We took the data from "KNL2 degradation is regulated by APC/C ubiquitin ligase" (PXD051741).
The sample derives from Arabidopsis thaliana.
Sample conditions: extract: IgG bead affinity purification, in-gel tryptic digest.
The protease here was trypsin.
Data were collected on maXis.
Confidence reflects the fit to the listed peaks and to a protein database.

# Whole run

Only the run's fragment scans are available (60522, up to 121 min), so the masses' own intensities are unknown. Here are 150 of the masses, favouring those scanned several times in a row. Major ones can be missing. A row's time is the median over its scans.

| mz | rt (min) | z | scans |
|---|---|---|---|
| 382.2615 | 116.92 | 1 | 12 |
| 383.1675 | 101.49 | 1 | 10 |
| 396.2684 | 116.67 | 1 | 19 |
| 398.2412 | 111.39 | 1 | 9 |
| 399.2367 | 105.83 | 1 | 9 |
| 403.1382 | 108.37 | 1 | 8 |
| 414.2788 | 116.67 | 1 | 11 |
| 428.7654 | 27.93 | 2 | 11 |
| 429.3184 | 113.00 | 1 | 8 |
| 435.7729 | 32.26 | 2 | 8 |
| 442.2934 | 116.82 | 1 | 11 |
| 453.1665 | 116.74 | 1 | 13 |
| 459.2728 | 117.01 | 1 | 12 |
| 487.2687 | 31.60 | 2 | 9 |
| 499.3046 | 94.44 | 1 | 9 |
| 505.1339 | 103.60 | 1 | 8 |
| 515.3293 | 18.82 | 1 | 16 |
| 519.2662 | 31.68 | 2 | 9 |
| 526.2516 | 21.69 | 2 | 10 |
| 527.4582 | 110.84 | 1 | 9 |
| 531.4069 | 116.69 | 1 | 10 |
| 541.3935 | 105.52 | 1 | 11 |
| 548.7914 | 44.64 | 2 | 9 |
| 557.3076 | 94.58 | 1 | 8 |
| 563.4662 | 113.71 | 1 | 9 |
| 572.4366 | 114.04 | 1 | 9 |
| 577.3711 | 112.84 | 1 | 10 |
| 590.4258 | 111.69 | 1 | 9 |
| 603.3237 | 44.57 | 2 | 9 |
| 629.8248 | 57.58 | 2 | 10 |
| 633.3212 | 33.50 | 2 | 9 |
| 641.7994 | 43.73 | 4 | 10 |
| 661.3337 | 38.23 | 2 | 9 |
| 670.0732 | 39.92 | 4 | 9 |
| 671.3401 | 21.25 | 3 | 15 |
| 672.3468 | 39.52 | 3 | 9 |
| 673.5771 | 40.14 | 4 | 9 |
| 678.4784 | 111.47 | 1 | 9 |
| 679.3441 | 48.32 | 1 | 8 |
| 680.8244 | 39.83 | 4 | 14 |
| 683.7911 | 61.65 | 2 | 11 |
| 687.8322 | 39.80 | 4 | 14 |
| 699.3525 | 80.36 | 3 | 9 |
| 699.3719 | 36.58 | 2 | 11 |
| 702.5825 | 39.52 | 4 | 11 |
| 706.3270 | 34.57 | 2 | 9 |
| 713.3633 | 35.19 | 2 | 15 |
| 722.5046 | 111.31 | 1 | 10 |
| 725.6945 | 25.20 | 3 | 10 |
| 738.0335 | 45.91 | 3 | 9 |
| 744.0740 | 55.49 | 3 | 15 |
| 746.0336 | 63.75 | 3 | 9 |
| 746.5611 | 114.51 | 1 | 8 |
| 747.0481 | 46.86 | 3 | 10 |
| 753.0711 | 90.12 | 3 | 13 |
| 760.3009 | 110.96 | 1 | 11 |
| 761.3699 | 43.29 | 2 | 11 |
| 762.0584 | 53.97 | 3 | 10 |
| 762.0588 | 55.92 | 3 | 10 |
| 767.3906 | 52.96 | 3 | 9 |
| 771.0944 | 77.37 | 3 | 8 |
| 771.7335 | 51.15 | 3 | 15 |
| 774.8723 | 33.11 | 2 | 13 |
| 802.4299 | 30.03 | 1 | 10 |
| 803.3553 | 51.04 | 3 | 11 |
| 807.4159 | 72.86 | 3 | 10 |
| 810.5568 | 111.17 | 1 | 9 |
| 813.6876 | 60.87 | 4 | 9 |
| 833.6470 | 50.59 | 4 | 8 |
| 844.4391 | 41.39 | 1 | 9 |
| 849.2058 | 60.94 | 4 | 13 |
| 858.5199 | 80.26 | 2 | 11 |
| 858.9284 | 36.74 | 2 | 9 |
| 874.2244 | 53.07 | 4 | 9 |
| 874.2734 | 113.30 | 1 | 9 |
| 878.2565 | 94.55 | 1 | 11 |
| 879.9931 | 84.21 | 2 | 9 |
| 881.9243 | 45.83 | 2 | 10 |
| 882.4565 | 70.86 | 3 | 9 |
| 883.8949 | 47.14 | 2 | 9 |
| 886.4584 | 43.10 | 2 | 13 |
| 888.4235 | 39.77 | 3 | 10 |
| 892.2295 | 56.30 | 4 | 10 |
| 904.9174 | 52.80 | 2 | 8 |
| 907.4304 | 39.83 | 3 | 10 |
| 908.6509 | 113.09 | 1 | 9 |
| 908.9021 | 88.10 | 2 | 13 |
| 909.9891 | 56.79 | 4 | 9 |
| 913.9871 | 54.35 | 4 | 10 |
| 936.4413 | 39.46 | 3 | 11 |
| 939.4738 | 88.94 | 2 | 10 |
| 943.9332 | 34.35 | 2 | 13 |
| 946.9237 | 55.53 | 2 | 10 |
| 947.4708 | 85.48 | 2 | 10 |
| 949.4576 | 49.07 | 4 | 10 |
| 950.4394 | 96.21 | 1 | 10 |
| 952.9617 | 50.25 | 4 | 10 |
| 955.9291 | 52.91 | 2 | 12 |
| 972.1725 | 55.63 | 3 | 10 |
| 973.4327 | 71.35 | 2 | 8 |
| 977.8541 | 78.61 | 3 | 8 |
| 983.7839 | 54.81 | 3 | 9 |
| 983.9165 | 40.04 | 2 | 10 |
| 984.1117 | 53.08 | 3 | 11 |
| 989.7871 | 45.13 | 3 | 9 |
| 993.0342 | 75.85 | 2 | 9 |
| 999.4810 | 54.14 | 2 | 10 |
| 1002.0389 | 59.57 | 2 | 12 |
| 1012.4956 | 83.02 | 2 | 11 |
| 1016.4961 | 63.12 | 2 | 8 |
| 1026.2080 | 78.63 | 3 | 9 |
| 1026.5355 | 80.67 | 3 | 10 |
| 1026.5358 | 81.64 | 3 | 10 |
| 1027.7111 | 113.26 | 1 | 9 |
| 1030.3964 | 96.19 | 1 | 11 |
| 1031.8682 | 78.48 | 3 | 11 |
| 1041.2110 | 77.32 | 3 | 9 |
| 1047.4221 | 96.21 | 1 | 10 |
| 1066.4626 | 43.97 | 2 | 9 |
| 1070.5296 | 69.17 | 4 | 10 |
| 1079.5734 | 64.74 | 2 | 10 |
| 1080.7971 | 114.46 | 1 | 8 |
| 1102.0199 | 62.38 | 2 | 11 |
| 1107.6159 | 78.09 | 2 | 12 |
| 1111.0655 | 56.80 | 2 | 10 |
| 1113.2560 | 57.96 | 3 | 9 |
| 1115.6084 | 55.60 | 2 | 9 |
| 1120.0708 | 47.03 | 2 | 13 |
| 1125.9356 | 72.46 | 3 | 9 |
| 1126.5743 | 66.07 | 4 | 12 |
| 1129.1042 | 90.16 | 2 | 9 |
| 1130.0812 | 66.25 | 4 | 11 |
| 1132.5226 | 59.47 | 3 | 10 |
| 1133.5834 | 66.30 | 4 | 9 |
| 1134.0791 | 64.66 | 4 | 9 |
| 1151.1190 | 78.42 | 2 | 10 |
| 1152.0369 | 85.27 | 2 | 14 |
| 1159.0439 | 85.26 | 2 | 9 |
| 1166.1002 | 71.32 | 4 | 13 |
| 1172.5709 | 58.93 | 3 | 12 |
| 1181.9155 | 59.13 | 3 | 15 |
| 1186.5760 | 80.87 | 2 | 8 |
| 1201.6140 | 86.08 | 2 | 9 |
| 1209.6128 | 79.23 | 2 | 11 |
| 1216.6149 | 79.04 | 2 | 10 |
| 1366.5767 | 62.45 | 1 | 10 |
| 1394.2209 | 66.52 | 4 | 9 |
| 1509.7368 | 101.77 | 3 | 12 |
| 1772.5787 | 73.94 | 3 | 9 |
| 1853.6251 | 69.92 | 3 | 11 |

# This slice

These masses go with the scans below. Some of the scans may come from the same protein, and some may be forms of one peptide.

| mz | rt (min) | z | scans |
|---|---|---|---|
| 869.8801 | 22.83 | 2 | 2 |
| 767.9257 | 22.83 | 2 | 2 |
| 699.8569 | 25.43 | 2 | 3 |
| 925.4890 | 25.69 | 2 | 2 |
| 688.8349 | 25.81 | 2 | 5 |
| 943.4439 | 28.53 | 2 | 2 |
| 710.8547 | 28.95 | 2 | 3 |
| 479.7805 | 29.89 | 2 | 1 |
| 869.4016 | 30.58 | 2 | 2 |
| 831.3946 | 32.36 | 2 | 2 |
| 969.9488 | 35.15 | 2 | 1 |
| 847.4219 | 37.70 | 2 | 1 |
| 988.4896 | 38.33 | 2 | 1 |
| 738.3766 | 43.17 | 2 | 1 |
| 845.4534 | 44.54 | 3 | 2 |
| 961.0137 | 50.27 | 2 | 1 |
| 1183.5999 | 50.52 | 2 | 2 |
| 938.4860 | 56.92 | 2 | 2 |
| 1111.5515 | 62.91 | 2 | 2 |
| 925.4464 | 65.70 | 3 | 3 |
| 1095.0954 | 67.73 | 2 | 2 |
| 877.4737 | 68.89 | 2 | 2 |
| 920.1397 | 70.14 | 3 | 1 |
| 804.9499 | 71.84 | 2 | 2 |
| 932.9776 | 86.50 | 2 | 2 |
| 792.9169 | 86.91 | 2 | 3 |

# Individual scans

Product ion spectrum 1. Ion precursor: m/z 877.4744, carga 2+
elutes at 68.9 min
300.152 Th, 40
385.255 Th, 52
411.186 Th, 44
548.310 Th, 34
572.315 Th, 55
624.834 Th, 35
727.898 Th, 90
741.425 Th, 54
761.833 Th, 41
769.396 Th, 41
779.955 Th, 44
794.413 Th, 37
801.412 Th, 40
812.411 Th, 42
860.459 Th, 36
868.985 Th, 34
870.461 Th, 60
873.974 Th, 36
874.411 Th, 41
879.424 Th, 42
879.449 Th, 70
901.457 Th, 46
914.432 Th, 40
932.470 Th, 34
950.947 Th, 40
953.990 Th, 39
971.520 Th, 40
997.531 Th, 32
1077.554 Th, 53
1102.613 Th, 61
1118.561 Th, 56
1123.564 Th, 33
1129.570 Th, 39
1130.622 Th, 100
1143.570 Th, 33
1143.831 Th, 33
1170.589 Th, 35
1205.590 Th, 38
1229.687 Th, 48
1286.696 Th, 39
Fragment ions: 385.26 y3, 741.43 y7, 870.46 y8, 1130.62 y10, 1229.69 y11, 1286.70 y12, 727.90 y14 2+, 300.15 b3
What it could be:
#1 AIDPAGVFLEAVGEPIR, strong, 90%
Source protein: Anaphase-promoting complex subunit 2 (APC2, Q8H1U5)

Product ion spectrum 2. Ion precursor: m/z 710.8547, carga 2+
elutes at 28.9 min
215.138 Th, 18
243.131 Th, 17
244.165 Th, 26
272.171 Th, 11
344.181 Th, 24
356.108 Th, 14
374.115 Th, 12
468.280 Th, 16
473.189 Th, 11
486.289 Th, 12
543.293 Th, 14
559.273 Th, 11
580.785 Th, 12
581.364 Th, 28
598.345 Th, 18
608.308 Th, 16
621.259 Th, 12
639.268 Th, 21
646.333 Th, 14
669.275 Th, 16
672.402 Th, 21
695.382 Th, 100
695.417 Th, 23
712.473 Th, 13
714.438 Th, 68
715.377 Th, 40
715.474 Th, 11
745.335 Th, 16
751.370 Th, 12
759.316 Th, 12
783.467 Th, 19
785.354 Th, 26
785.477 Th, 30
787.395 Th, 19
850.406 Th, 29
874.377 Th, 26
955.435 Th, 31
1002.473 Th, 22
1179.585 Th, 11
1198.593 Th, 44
Fragment ions: 608.31 y6, 850.41 y8, 243.13 b2, 580.79 y11-H2O 2+, 215.14 a2
What it could be:
#1 LEQSLNQGEGFAK, strong, 90%
Source protein: Protein ROOT HAIR DEFECTIVE 3 homolog 2 (At5g45160, Q9FKE9)

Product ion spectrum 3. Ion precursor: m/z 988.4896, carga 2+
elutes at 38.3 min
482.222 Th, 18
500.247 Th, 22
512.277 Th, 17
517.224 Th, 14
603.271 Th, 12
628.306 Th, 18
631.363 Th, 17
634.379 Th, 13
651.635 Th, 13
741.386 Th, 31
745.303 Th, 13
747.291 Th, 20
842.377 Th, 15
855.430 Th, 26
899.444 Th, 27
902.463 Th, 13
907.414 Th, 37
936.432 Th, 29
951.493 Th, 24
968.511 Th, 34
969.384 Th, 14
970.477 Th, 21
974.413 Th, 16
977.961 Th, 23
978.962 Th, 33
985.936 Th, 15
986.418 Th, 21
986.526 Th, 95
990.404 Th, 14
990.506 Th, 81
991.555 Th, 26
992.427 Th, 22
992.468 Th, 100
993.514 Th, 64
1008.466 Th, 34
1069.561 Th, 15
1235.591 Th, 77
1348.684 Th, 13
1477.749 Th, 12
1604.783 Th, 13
Fragment ions: 907.41 y8, 1008.47 y9, 1235.59 y11, 1348.68 y12, 1604.78 y14, 500.25 b5, 628.31 b6, 741.39 b7, 855.43 b8, 968.51 b9, 1069.56 b10, 951.49 b9-NH3
What it could be:
#1 SGINQQINITGEM(ox)ANEIK, strong, 90%
Source protein: DNA replication licensing factor MCM5 (MCM5, O80786)

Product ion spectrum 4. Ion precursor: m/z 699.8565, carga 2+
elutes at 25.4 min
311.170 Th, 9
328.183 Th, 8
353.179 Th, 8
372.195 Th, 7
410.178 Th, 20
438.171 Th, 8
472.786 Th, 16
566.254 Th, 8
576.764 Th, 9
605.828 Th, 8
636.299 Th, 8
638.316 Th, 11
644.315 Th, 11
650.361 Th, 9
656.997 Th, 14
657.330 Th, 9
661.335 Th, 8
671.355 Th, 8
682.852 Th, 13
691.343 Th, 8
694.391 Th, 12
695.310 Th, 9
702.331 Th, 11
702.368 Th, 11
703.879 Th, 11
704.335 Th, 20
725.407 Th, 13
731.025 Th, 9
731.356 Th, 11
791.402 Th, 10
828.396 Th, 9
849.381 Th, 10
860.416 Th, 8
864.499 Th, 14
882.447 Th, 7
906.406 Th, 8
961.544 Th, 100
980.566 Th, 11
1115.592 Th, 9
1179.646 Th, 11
Fragment ions: 694.39 y6, 864.50 y8, 961.54 y9, 671.36 y12 2+, 438.17 b4, 849.38 b9, 410.18 a4, 691.34 parent-NH3 2+
What it could be:
#1 GENHPAVGSVYIR, strong, 90%
Source protein: Protein KINESIN LIGHT CHAIN-RELATED 3 (KLCR3, F4HSX9)

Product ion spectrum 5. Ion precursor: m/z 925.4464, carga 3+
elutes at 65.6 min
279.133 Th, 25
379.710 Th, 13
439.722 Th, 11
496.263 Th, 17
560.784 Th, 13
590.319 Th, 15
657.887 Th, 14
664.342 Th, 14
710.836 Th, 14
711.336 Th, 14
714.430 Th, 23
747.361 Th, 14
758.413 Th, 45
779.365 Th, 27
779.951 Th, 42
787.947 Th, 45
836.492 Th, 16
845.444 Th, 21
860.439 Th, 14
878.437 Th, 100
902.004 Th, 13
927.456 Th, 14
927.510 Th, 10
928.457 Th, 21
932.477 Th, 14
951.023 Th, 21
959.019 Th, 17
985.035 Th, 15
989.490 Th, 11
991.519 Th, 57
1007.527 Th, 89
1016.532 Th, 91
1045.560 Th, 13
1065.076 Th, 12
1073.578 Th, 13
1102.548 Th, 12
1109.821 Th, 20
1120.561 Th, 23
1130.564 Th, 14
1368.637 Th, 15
Fragment ions: 747.36 y6, 860.44 y7, 989.49 y8
What it could be:
#1 ESTDLSHSTGLVSELQTEISELDQR, weak, 60%
#2 none of these, weak, 40%
Source protein: RINT1-like protein MAG2 (MAG2, Q9STU3), if the peptide is right

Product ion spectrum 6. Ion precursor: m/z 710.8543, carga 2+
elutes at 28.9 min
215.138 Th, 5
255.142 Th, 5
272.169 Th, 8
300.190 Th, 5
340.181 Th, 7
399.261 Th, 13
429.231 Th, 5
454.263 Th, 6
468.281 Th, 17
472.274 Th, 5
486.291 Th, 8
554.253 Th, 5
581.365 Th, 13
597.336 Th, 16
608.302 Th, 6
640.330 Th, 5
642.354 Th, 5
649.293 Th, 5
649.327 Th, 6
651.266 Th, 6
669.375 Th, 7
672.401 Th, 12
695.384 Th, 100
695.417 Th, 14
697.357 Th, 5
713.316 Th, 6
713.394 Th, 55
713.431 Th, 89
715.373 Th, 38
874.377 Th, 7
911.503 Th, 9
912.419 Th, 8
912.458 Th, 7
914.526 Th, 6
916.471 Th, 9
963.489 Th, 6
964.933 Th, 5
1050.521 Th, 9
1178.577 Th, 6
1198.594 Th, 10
Fragment ions: 608.30 y6, 963.49 y9, 1050.52 y10, 1178.58 y11, 215.14 a2
What it could be:
#1 LEQSLNQGEGFAK, strong, 90%
Source protein: Protein ROOT HAIR DEFECTIVE 3 homolog 2 (At5g45160, Q9FKE9)

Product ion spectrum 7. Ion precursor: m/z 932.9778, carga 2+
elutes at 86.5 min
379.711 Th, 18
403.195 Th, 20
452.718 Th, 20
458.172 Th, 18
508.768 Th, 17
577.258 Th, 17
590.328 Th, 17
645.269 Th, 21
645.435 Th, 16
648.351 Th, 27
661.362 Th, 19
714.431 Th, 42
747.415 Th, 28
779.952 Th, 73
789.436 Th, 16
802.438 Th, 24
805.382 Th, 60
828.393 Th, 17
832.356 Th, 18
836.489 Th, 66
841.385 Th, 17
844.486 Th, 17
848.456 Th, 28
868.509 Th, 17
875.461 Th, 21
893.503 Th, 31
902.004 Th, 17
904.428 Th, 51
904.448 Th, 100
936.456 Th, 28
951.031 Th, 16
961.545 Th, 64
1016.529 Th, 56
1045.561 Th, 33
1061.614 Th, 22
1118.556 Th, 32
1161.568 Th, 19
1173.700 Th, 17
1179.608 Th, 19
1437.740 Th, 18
Fragment ions: 648.35 y5, 747.42 y6, 848.46 y7, 961.55 y8, 1173.70 y10, 875.46 y16 2+, 458.17 b5-H2O
What it could be:
#1 DGMTATDLVLTVTQMLR, strong, 90%
Source protein: Aconitate hydratase 1 (ACO1, Q42560)

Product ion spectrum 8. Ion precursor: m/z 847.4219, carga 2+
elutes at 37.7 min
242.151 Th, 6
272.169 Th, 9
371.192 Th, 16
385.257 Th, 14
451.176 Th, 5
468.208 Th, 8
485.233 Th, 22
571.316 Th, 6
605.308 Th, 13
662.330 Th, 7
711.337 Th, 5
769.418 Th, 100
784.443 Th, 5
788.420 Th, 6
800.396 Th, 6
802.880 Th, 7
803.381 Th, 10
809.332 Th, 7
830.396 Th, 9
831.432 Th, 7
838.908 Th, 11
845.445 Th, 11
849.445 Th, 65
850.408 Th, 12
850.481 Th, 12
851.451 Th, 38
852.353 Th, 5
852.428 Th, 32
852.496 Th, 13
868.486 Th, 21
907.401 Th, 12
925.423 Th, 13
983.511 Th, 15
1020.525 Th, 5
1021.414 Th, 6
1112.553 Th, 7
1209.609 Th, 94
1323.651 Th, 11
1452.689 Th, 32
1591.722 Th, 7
Fragment ions: 272.17 y2, 385.26 y3, 571.32 y5, 769.42 y7, 868.49 y8, 983.51 y9, 1112.55 y10, 1209.61 y11, 605.31 y11 2+, 1323.65 y12, 662.33 y12 2+, 1452.69 y13, 242.15 b2, 371.19 b3, 485.23 b4, 711.34 b6, 925.42 b8, 850.48 y8-H2O, 851.45 y8-NH3, 468.21 b4-NH3, 809.33 b7-NH3, 907.40 b8-H2O, 838.91 parent-NH3 2+
What it could be:
#1 LQENPEDVPTGELPR, very strong, 99%
Source protein: DNA replication licensing factor MCM5 (MCM5, O80786)

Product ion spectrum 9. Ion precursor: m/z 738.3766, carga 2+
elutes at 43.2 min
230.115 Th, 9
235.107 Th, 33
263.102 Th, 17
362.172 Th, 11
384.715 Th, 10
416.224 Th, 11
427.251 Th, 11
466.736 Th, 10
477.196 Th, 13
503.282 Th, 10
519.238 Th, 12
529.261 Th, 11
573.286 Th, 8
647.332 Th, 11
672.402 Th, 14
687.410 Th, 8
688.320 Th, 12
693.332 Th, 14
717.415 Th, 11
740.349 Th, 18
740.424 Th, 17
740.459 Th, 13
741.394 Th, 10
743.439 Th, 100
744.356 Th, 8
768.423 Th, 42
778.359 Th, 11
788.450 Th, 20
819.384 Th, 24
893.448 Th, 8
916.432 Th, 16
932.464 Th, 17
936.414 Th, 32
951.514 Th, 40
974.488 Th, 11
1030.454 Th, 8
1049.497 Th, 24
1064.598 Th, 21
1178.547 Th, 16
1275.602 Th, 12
Fragment ions: 416.22 y4, 693.33 y6, 936.41 y8, 1049.50 y9, 1178.55 y10, 427.25 b4
What it could be:
#1 ALLEINEYNPSGR, strong, 90%
Source protein: Protein INVOLVED IN DE NOVO 2 (IDN2, Q8VZ79) (or a close relative)
Probable second peptide in the scan: DFVDISKEDLDLGDKNEEK (3+, m/z 737.02): 263.10 b2, 362.17 b3, 477.20 b4, 519.24 y4, 647.33 y5, 819.38 y7, 932.46 y8, 1275.60 y11

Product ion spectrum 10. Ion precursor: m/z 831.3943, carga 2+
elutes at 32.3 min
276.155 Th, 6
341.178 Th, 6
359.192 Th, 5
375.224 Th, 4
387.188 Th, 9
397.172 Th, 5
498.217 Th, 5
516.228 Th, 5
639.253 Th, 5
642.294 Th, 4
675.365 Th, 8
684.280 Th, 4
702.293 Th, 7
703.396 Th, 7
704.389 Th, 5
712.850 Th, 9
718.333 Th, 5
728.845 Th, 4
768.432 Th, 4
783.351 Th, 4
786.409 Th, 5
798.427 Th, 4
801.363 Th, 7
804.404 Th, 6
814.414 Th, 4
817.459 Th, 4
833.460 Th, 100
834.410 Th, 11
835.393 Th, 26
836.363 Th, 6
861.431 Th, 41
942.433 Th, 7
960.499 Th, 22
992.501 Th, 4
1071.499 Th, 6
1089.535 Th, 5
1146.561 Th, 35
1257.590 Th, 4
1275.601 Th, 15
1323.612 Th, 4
Fragment ions: 276.16 y2, 375.22 y3, 675.37 y6, 804.40 y7, 861.43 y8, 960.50 y9, 1089.54 y10, 1146.56 y11, 1275.60 y12, 387.19 b4, 516.23 b5, 702.29 b7, 801.36 b8, 786.41 y7-H2O, 1257.59 y12-H2O, 498.22 b5-H2O, 684.28 b7-H2O, 783.35 b8-H2O, 359.19 a4
What it could be:
#1 GTDLEGEVGETQAVEK, very strong, 99%
Source protein: Protein NBR1 homolog (NBR1, Q9SB64)

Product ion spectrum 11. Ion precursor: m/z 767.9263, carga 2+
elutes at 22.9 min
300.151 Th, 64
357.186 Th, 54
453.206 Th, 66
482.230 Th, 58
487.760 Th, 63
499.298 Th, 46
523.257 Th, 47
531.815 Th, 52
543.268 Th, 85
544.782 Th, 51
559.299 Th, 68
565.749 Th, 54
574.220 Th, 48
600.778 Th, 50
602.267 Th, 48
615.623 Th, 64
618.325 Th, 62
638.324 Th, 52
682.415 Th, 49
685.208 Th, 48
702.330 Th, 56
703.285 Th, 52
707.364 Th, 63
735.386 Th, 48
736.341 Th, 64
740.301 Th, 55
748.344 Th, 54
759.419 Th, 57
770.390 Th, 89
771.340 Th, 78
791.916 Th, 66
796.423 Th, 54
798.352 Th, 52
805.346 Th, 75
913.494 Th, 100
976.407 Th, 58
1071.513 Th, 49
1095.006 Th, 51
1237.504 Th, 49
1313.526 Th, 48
Fragment ions: 796.42 y8, 682.42 b6, 913.49 b9, 759.42 parent-NH3 2+
What it could be:
#1 KPLETLGSSPPPPSK, weak, 60%
#2 none of these, weak, 40%
Source protein: hypothetical protein (AXX17_At5g41110, A0A178UC79), if the peptide is right

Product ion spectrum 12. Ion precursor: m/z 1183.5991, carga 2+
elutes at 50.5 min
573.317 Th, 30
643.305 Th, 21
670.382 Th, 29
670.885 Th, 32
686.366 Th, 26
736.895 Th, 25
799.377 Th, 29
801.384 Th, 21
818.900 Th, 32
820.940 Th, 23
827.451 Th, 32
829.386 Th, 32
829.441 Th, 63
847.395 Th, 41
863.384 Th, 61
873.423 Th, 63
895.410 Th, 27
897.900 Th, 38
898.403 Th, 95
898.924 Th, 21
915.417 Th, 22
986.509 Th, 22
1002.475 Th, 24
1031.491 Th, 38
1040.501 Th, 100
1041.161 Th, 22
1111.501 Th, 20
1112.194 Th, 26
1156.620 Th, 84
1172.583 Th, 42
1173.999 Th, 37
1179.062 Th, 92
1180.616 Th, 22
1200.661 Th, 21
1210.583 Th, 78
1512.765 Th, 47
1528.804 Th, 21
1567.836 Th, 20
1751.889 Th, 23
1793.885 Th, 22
Fragment ions: 573.32 y5, 1156.62 y11, 1567.84 y15, 799.38 b7, 1111.50 b10, 1210.58 b11, 1793.89 b17, 827.45 y8-NH3
What it could be:
#1 AGQLWENPSQVPQSTGLPISEK, weak, 60%
#2 none of these, weak, 40%
Source protein: hypothetical protein (AXX17_At5g41110, A0A178UC79), if the peptide is right

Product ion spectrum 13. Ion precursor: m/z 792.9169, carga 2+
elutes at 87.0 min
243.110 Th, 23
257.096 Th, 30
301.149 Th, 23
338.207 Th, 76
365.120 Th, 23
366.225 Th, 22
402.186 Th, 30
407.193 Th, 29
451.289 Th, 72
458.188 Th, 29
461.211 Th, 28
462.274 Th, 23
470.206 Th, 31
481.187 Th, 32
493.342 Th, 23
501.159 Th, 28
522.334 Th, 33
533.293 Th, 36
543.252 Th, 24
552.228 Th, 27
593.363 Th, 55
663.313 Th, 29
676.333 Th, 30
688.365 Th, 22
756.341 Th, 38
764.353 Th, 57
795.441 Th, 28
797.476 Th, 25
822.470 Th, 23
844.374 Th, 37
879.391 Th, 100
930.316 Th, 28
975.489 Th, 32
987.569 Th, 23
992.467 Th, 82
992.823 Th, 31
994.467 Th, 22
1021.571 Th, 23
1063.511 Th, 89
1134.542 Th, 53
Fragment ions: 764.35 y7, 879.39 y8, 992.47 y9, 1063.51 y10, 1134.54 y11, 338.21 b3, 451.29 b4, 522.33 b5, 593.36 b6
What it could be:
#1 (pyro)-QLLLAAIDMVDANSK, strong, 90%
Source protein: 25S rRNA (cytosine-C(5))-methyltransferase NOP2A (NOP2A, Q9FG73)

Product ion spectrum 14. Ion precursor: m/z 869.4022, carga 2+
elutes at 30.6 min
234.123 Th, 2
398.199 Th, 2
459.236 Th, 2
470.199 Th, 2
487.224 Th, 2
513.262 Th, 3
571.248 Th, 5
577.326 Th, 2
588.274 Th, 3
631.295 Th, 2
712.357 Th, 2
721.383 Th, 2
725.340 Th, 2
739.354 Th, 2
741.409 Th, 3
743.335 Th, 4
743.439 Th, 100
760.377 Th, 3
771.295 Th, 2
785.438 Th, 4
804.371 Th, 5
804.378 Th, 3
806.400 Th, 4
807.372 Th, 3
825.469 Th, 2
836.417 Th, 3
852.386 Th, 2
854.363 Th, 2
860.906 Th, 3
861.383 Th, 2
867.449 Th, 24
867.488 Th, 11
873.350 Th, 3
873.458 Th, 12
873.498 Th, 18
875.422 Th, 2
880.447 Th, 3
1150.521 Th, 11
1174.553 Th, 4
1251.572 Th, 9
Fragment ions: 1150.52 y9, 1251.57 y10, 487.22 b5, 588.27 b6, 470.20 b5-NH3, 571.25 b6-NH3, 459.24 a5
What it could be:
#1 GPANFTPDEEEEFKK, weak, 60%
#2 none of these, weak, 40%
Source protein: DNA replication licensing factor MCM5 (MCM5, O80786), if the peptide is right

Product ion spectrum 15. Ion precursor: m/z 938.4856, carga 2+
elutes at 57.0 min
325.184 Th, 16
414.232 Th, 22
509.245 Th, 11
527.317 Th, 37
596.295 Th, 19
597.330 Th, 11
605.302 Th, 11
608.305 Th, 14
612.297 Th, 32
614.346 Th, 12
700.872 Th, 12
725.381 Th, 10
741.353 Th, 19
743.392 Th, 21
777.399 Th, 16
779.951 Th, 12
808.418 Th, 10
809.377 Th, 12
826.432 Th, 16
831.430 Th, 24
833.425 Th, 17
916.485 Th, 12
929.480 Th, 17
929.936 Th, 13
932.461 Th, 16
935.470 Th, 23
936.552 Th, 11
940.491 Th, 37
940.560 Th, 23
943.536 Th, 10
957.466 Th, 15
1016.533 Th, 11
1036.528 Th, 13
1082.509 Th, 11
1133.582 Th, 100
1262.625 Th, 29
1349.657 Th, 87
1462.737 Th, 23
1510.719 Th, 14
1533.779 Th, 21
Fragment ions: 608.31 y6, 808.42 y8, 1036.53 y10, 1133.58 y11, 1262.63 y12, 1349.66 y13, 1462.74 y14, 1533.78 y15, 414.23 b4, 527.32 b5, 614.35 b6, 743.39 b7, 325.18 b3-H2O, 725.38 b7-H2O, 929.48 parent-H2O 2+
What it could be:
#1 LTQALSEPVESLFEAGGK, very strong, 99%
Source protein: Protein ROOT HAIR DEFECTIVE 3 homolog 2 (At5g45160, Q9FKE9)

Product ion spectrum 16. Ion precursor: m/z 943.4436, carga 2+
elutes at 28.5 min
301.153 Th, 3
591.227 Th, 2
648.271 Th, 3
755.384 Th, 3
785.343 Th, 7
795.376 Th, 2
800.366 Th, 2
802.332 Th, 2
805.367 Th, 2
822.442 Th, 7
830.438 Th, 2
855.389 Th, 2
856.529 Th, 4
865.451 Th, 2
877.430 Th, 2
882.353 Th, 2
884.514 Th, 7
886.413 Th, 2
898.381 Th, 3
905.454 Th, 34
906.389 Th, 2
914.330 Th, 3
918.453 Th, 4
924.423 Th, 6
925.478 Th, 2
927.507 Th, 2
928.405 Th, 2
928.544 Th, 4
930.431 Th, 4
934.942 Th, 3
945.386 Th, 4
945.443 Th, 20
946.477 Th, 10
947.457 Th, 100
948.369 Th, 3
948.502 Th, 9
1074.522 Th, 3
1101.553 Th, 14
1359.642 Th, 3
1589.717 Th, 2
Fragment ions: 830.44 y7, 1101.55 y10, 1359.64 y12, 785.34 b7, 934.94 parent-NH3 2+
What it could be:
#1 LQNGNEEPSSENVELAR, weak, 60%
#2 none of these, weak, 40%
Source protein: Protein KINESIN LIGHT CHAIN-RELATED 3 (KLCR3, F4HSX9), if the peptide is right

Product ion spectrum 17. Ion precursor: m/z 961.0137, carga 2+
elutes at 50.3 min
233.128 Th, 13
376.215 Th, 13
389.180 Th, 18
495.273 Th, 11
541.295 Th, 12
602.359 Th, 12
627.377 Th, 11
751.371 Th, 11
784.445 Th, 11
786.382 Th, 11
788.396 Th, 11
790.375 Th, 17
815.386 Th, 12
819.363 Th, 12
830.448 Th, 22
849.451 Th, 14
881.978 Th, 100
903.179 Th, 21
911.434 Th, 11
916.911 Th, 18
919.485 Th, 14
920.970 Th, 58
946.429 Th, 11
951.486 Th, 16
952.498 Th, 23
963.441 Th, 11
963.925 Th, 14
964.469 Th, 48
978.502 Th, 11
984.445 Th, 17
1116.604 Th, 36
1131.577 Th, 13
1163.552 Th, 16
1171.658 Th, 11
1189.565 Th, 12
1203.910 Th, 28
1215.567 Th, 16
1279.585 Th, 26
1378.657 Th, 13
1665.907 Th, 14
Fragment ions: 602.36 y5, 830.45 y7, 1665.91 y16, 881.98 y17 2+, 751.37 b9, 978.50 b11, 952.50 parent-NH3 2+
What it could be:
#1 TGPPGGANVNLLNNLSQVR, strong, 90%
Source protein: Mediator of RNA polymerase II transcription subunit 25 (MED25, Q7XYY2)

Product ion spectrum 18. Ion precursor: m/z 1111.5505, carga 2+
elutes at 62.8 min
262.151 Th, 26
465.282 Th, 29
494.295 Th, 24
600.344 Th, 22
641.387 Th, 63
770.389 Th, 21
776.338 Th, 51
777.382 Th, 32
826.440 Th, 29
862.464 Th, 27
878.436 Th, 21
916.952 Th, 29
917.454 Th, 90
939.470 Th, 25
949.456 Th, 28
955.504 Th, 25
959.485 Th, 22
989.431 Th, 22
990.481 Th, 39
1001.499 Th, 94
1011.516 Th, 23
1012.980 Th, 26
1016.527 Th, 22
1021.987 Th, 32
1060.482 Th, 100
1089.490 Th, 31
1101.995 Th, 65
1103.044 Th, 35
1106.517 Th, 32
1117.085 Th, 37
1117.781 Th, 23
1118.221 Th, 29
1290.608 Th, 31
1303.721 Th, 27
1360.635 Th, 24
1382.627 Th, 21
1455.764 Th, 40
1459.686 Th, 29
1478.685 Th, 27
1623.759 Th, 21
Fragment ions: 1360.64 y12, 1459.69 y13, 916.95 y16 2+, 990.48 y17 2+, 600.34 b5, 862.46 b7, 1103.04 parent-NH3 2+
What it could be:
#1 EIFPIYVGQLDEANETDLR, strong, 90%
Source protein: RINT1-like protein MAG2 (MAG2, Q9STU3)

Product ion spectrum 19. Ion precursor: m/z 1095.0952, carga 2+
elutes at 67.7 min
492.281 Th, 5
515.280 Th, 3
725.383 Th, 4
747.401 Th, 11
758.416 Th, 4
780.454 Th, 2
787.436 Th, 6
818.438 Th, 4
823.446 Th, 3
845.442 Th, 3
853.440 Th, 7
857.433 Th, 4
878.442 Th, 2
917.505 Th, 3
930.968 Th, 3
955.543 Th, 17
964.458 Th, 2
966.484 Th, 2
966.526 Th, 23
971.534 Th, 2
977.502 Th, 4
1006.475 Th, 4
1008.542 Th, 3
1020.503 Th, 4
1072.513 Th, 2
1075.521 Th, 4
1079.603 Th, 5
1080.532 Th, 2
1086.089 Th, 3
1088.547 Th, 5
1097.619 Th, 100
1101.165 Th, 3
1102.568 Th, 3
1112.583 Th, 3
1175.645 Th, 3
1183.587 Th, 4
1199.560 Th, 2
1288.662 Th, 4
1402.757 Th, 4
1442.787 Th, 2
Fragment ions: 492.28 y4, 747.40 y7, 818.44 y8, 917.51 y9, 1402.76 y14, 787.44 b7, 1442.79 b14, 1086.09 parent-H2O 2+
What it could be:
#1 FVLDVNVIDGTVVAPSAPFTK, strong, 90%
Source protein: Protein NBR1 homolog (NBR1, Q9SB64)

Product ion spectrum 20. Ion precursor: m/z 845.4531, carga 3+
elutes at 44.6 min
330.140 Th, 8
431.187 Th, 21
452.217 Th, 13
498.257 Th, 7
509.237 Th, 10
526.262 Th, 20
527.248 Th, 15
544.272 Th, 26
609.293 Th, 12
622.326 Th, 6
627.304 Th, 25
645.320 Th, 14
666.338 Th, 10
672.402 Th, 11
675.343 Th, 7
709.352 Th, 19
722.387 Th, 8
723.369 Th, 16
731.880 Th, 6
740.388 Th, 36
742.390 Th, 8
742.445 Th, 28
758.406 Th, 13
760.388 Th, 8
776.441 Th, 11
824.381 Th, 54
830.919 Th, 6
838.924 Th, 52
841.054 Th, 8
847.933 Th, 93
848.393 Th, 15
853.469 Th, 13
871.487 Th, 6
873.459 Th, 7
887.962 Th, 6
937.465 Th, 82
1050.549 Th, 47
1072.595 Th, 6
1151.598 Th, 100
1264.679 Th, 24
Fragment ions: 742.45 y7, 1072.60 y11, 776.44 b7, 675.34 b14 2+, 731.88 b15 2+, 760.39 b16 2+, 666.34 b14-H2O 2+, 723.37 b15-NH3 2+, 838.92 b18-NH3 2+, 887.96 b19-H2O 2+, 1050.55 b22-NH3 2+
What it could be:
#1 AVHLNQLPSSASGSLGSSVPVQGLTK, weak, 60%
#2 none of these, weak, 40%
Source protein: hypothetical protein (AXX17_At5g41110, A0A178UC79), if the peptide is right

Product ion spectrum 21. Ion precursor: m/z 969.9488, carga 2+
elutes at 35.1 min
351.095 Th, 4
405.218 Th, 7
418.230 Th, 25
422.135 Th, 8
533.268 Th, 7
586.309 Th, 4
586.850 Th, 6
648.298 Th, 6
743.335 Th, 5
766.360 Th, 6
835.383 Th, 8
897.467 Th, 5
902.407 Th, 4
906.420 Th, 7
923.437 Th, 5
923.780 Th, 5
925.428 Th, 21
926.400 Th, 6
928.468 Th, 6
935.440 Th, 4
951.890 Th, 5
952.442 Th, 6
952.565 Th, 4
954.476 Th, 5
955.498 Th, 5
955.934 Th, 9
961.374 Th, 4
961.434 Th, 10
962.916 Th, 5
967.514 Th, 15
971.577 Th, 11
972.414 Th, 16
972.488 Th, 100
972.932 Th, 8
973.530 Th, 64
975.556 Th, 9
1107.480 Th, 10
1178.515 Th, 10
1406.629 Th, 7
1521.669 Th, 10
Fragment ions: 418.23 y4, 1107.48 y11, 1178.52 y12, 1406.63 y14, 533.27 b4, 648.30 b5, 1521.67 b14, 961.43 parent-NH3 2+
What it could be:
#1 YLQQDLADSASEAEPSSK, strong, 90%
Source protein: Protein INVOLVED IN DE NOVO 2 (IDN2, Q8VZ79)

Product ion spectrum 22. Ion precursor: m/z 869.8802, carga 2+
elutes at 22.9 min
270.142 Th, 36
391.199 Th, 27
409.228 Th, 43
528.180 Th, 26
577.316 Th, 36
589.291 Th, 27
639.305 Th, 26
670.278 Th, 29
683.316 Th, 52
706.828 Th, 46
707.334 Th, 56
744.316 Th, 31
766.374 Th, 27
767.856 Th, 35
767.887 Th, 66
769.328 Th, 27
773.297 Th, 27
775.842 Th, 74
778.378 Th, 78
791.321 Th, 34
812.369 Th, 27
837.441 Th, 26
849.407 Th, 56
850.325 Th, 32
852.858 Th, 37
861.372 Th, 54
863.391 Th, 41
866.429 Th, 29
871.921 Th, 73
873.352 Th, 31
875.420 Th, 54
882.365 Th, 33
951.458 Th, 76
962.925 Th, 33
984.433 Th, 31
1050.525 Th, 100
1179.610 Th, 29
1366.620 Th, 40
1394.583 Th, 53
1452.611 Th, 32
Fragment ions: 707.33 y6, 778.38 y7, 849.41 y8, 1394.58 y14, 775.84 y16 2+, 270.14 b3-H2O, 861.37 parent-NH3 2+
What it could be:
#1 TSVGGGDDSNAANADM(ox)IK, strong, 90%
Source protein: SAP domain-containing protein (C24_LOCUS20727, A0A5S9Y107)

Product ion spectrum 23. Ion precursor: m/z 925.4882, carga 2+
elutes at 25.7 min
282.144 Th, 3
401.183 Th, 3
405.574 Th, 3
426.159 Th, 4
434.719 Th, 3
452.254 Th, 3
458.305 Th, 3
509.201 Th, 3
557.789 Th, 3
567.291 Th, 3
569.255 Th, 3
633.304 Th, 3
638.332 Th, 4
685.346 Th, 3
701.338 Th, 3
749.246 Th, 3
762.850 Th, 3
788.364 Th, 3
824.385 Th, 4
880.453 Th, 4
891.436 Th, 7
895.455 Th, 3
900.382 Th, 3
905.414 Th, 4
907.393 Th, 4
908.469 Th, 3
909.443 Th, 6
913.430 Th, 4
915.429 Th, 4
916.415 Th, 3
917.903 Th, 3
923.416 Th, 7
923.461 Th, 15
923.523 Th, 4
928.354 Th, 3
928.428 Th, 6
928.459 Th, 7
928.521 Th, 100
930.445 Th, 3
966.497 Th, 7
Fragment ions: 567.29 b6, 638.33 b7, 966.50 b10
What it could be:
#1 AALSHSATNLPQTQSPVK, weak, 60%
#2 none of these, weak, 40%
Source protein: Mediator of RNA polymerase II transcription subunit 25 (MED25, Q7XYY2), if the peptide is right

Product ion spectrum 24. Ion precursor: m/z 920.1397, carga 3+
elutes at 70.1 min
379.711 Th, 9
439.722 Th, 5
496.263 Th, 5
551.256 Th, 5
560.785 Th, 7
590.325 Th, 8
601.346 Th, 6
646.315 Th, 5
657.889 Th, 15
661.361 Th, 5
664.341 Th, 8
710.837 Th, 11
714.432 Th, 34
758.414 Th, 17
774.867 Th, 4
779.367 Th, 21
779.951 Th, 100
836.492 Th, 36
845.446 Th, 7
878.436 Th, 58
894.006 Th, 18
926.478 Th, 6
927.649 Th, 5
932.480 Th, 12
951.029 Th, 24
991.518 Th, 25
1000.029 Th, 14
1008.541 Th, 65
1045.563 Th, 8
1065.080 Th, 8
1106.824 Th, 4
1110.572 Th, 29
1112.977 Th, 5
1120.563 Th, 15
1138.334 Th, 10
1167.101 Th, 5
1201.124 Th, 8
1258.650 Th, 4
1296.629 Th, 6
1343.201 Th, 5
Fragment ions: 1000.03 y17 2+, 1201.12 y21 2+, 1065.08 b19 2+, 991.52 y17-NH3 2+, 661.36 b13-H2O 2+
What it could be:
#1 PMKGMLTGPVTILNWSFVRNDQPR isolated at M+1, very weak, 35%
#2 none of these, moderate, 65%

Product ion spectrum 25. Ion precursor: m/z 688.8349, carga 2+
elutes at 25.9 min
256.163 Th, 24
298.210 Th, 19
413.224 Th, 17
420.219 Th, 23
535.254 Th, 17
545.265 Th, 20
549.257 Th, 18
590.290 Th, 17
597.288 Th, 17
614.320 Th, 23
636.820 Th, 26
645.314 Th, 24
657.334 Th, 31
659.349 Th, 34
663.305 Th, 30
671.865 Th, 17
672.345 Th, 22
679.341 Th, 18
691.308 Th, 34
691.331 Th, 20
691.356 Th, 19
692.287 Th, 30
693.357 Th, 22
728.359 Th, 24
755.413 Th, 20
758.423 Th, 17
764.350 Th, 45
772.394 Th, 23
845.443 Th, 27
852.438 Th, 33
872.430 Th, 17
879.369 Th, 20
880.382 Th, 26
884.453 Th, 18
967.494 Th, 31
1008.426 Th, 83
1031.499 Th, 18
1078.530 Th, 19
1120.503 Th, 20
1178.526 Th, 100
Fragment ions: 420.22 y4, 549.26 y5, 663.31 y6, 764.35 y7, 879.37 y8, 1008.43 y9, 1178.53 y11, 256.16 b3
What it could be:
#1 VVGLEDTNEASSR, very strong, 99%
Source protein: DNA replication licensing factor MCM5 (MCM5, O80786)

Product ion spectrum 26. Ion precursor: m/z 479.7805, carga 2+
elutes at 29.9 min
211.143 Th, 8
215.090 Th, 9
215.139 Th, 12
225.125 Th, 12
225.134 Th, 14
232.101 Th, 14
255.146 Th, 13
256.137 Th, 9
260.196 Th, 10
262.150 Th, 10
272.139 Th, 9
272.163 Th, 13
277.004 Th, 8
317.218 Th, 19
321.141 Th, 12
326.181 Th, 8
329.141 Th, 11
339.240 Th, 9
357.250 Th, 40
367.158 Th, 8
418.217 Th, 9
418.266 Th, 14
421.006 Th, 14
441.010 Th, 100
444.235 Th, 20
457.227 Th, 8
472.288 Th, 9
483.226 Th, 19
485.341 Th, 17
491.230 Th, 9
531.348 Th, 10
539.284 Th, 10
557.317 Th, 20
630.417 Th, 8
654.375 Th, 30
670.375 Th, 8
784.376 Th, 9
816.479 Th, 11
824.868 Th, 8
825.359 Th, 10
Fragment ions: 260.20 y2, 317.22 y3, 418.27 y4, 531.35 y5, 630.42 y6, 816.48 y8, 329.14 b4
What it could be:
#1 AAGEVLTGLK, strong, 90%
Source protein: DNA replication licensing factor MCM5 (MCM5, O80786)

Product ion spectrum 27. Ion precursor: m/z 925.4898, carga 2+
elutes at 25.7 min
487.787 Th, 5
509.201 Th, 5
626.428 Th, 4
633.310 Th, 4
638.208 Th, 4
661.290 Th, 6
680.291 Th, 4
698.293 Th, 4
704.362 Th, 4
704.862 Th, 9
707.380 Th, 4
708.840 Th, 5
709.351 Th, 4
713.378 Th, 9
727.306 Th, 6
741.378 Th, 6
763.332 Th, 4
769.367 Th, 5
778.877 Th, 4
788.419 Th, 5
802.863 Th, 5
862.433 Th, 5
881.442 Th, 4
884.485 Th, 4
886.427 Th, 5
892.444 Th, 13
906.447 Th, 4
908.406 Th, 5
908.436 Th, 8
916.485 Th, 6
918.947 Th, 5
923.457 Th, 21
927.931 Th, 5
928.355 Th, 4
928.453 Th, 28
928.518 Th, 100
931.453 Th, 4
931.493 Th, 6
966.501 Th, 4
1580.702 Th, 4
Fragment ions: 884.49 y8, 966.50 b10, 916.49 parent-H2O 2+
What it could be:
#1 AALSHSATNLPQTQSPVK, weak, 60%
#2 none of these, weak, 40%
Source protein: Mediator of RNA polymerase II transcription subunit 25 (MED25, Q7XYY2), if the peptide is right

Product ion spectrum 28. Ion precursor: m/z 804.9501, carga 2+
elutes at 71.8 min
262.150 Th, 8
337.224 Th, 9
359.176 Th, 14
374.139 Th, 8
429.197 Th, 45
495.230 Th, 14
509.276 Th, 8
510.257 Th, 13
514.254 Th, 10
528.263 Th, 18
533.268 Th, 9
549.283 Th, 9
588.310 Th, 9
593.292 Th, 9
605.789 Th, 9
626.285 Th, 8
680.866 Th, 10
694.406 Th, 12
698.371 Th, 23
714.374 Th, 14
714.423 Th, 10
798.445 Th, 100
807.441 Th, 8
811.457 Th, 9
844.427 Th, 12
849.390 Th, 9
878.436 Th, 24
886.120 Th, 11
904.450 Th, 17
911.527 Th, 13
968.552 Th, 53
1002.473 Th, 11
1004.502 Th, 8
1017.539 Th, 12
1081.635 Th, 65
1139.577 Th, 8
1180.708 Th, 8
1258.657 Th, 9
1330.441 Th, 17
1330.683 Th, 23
Fragment ions: 588.31 y5, 798.45 y7, 911.53 y8, 968.55 y9, 1081.64 y10, 1180.71 y11, 429.20 b4, 528.26 b5, 698.37 b7, 811.46 b8, 510.26 b5-H2O
What it could be:
#1 DLAEVIGIPIDALNR, strong, 90%
Source protein: Anaphase-promoting complex subunit 2 (APC2, Q8H1U5)

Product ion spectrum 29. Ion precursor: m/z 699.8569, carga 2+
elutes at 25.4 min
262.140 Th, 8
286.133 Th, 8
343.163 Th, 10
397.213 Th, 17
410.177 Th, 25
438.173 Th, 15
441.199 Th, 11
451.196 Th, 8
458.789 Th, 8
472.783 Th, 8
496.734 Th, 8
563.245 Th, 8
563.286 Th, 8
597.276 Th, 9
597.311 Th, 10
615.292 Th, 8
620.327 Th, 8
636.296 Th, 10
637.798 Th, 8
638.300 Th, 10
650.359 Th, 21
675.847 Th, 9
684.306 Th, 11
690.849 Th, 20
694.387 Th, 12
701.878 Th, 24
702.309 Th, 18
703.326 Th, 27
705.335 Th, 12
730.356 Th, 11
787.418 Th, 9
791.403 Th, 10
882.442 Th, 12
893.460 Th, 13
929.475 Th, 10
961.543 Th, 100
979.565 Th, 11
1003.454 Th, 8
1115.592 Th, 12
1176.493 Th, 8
Same precursor as scan 4 and at about the same time. Recurring here: that scan's b4, y6 and y9.
Fragment ions: 694.39 y6, 961.54 y9, 438.17 b4, 705.34 b7, 410.18 a4, 690.85 parent-H2O 2+
What it could be:
#1 GENHPAVGSVYIR, weak, 60%
#2 none of these, weak, 40%
Source protein: Protein KINESIN LIGHT CHAIN-RELATED 3 (KLCR3, F4HSX9), if the peptide is right

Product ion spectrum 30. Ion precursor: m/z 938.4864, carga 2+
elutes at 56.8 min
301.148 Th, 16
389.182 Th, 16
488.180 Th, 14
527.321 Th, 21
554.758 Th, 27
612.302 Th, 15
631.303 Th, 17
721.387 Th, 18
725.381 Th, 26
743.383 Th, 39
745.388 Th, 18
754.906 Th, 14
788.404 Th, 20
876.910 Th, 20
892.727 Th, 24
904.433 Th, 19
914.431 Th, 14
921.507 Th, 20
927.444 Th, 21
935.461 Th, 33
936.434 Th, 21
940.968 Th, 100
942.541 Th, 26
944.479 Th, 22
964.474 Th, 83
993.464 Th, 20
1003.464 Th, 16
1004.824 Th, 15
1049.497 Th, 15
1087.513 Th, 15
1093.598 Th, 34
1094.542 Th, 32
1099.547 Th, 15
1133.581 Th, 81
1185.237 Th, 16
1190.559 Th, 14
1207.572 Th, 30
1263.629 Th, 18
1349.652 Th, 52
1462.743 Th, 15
The same precursor as scan 15 and at about the same time. Shared peaks include scan 15's b5, b7, y11, y13 and y14.
Fragment ions: 721.39 y7, 1133.58 y11, 1349.65 y13, 1462.74 y14, 527.32 b5, 743.38 b7, 725.38 b7-H2O, 921.51 b9-H2O, 301.15 internal TQA
What it could be:
#1 LTQALSEPVESLFEAGGK, weak, 60%
#2 none of these, weak, 40%
Source protein: Protein ROOT HAIR DEFECTIVE 3 homolog 2 (At5g45160, Q9FKE9), if the peptide is right

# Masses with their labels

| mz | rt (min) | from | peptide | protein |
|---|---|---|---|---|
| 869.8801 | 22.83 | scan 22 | TSVGGGDDSNAANADM(ox)IK | SAP domain-containing protein (A0A5S9Y107) |
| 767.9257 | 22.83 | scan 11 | KPLETLGSSPPPPSK (uncertain) | hypothetical protein (A0A178UC79), if the peptide is right |
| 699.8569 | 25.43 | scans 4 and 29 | GENHPAVGSVYIR | KLCR3 |
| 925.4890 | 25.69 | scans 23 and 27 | AALSHSATNLPQTQSPVK (uncertain) | MED25, if the peptide is right |
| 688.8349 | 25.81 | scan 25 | VVGLEDTNEASSR | MCM5 |
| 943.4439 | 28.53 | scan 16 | LQNGNEEPSSENVELAR (uncertain) | KLCR3, if the peptide is right |
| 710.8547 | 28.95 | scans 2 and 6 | LEQSLNQGEGFAK | At5g45160 |
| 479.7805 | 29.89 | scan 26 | AAGEVLTGLK | MCM5 |
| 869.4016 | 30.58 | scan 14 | GPANFTPDEEEEFKK (uncertain) | MCM5, if the peptide is right |
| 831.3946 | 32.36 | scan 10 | GTDLEGEVGETQAVEK | NBR1 |
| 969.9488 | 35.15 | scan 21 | YLQQDLADSASEAEPSSK | IDN2 |
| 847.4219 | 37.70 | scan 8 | LQENPEDVPTGELPR | MCM5 |
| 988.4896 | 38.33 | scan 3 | SGINQQINITGEM(ox)ANEIK | MCM5 |
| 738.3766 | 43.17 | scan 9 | ALLEINEYNPSGR | IDN2 (or a close relative) |
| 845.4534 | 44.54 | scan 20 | AVHLNQLPSSASGSLGSSVPVQGLTK (uncertain) | hypothetical protein (A0A178UC79), if the peptide is right |
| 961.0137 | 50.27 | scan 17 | TGPPGGANVNLLNNLSQVR | MED25 |
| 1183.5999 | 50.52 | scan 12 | AGQLWENPSQVPQSTGLPISEK (uncertain) | hypothetical protein (A0A178UC79), if the peptide is right |
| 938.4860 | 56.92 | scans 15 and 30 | LTQALSEPVESLFEAGGK | At5g45160 |
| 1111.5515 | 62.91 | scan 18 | EIFPIYVGQLDEANETDLR | MAG2 |
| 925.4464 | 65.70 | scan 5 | ESTDLSHSTGLVSELQTEISELDQR (uncertain) | MAG2, if the peptide is right |
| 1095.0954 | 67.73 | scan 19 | FVLDVNVIDGTVVAPSAPFTK | NBR1 |
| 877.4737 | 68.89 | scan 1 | AIDPAGVFLEAVGEPIR | APC2 |
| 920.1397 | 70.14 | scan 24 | PMKGMLTGPVTILNWSFVRNDQPR isolated at M+1 (only a guess) | - |
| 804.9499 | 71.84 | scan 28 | DLAEVIGIPIDALNR | APC2 |
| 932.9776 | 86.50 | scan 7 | DGMTATDLVLTVTQMLR | ACO1 |
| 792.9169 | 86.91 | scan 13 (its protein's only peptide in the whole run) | (pyro)-QLLLAAIDMVDANSK | NOP2A (rests on one peptide) |

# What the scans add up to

- Scans 1 and 28: 2 peptides of Anaphase-promoting complex subunit 2 (APC2, Q8H1U5). These scans cover residues 433-449 and 721-735 of its 865 residues.
- Scans 2, 6 and 15: 2 peptides of Protein ROOT HAIR DEFECTIVE 3 homolog 2 (At5g45160, Q9FKE9). These scans cover residues 389-401 and 464-481 of its 834 residues. Scan 30 may belong here too.
- Scans 3, 8, 25 and 26: 4 peptides of DNA replication licensing factor MCM5 (MCM5, O80786). These scans cover residues 94-103, 226-240, 291-303 and 649-666 of its 727 residues. Scan 14 may belong here too.
- Scans 9 and 21: 2 peptides of Protein INVOLVED IN DE NOVO 2 (IDN2, Q8VZ79). These scans cover residues 93-110 and 597-609 of its 647 residues. 1 of the peptides could also come from a close relative.
- Scans 10 and 19: 2 peptides of Protein NBR1 homolog (NBR1, Q9SB64). These scans cover residues 380-400 and 540-555 of its 704 residues.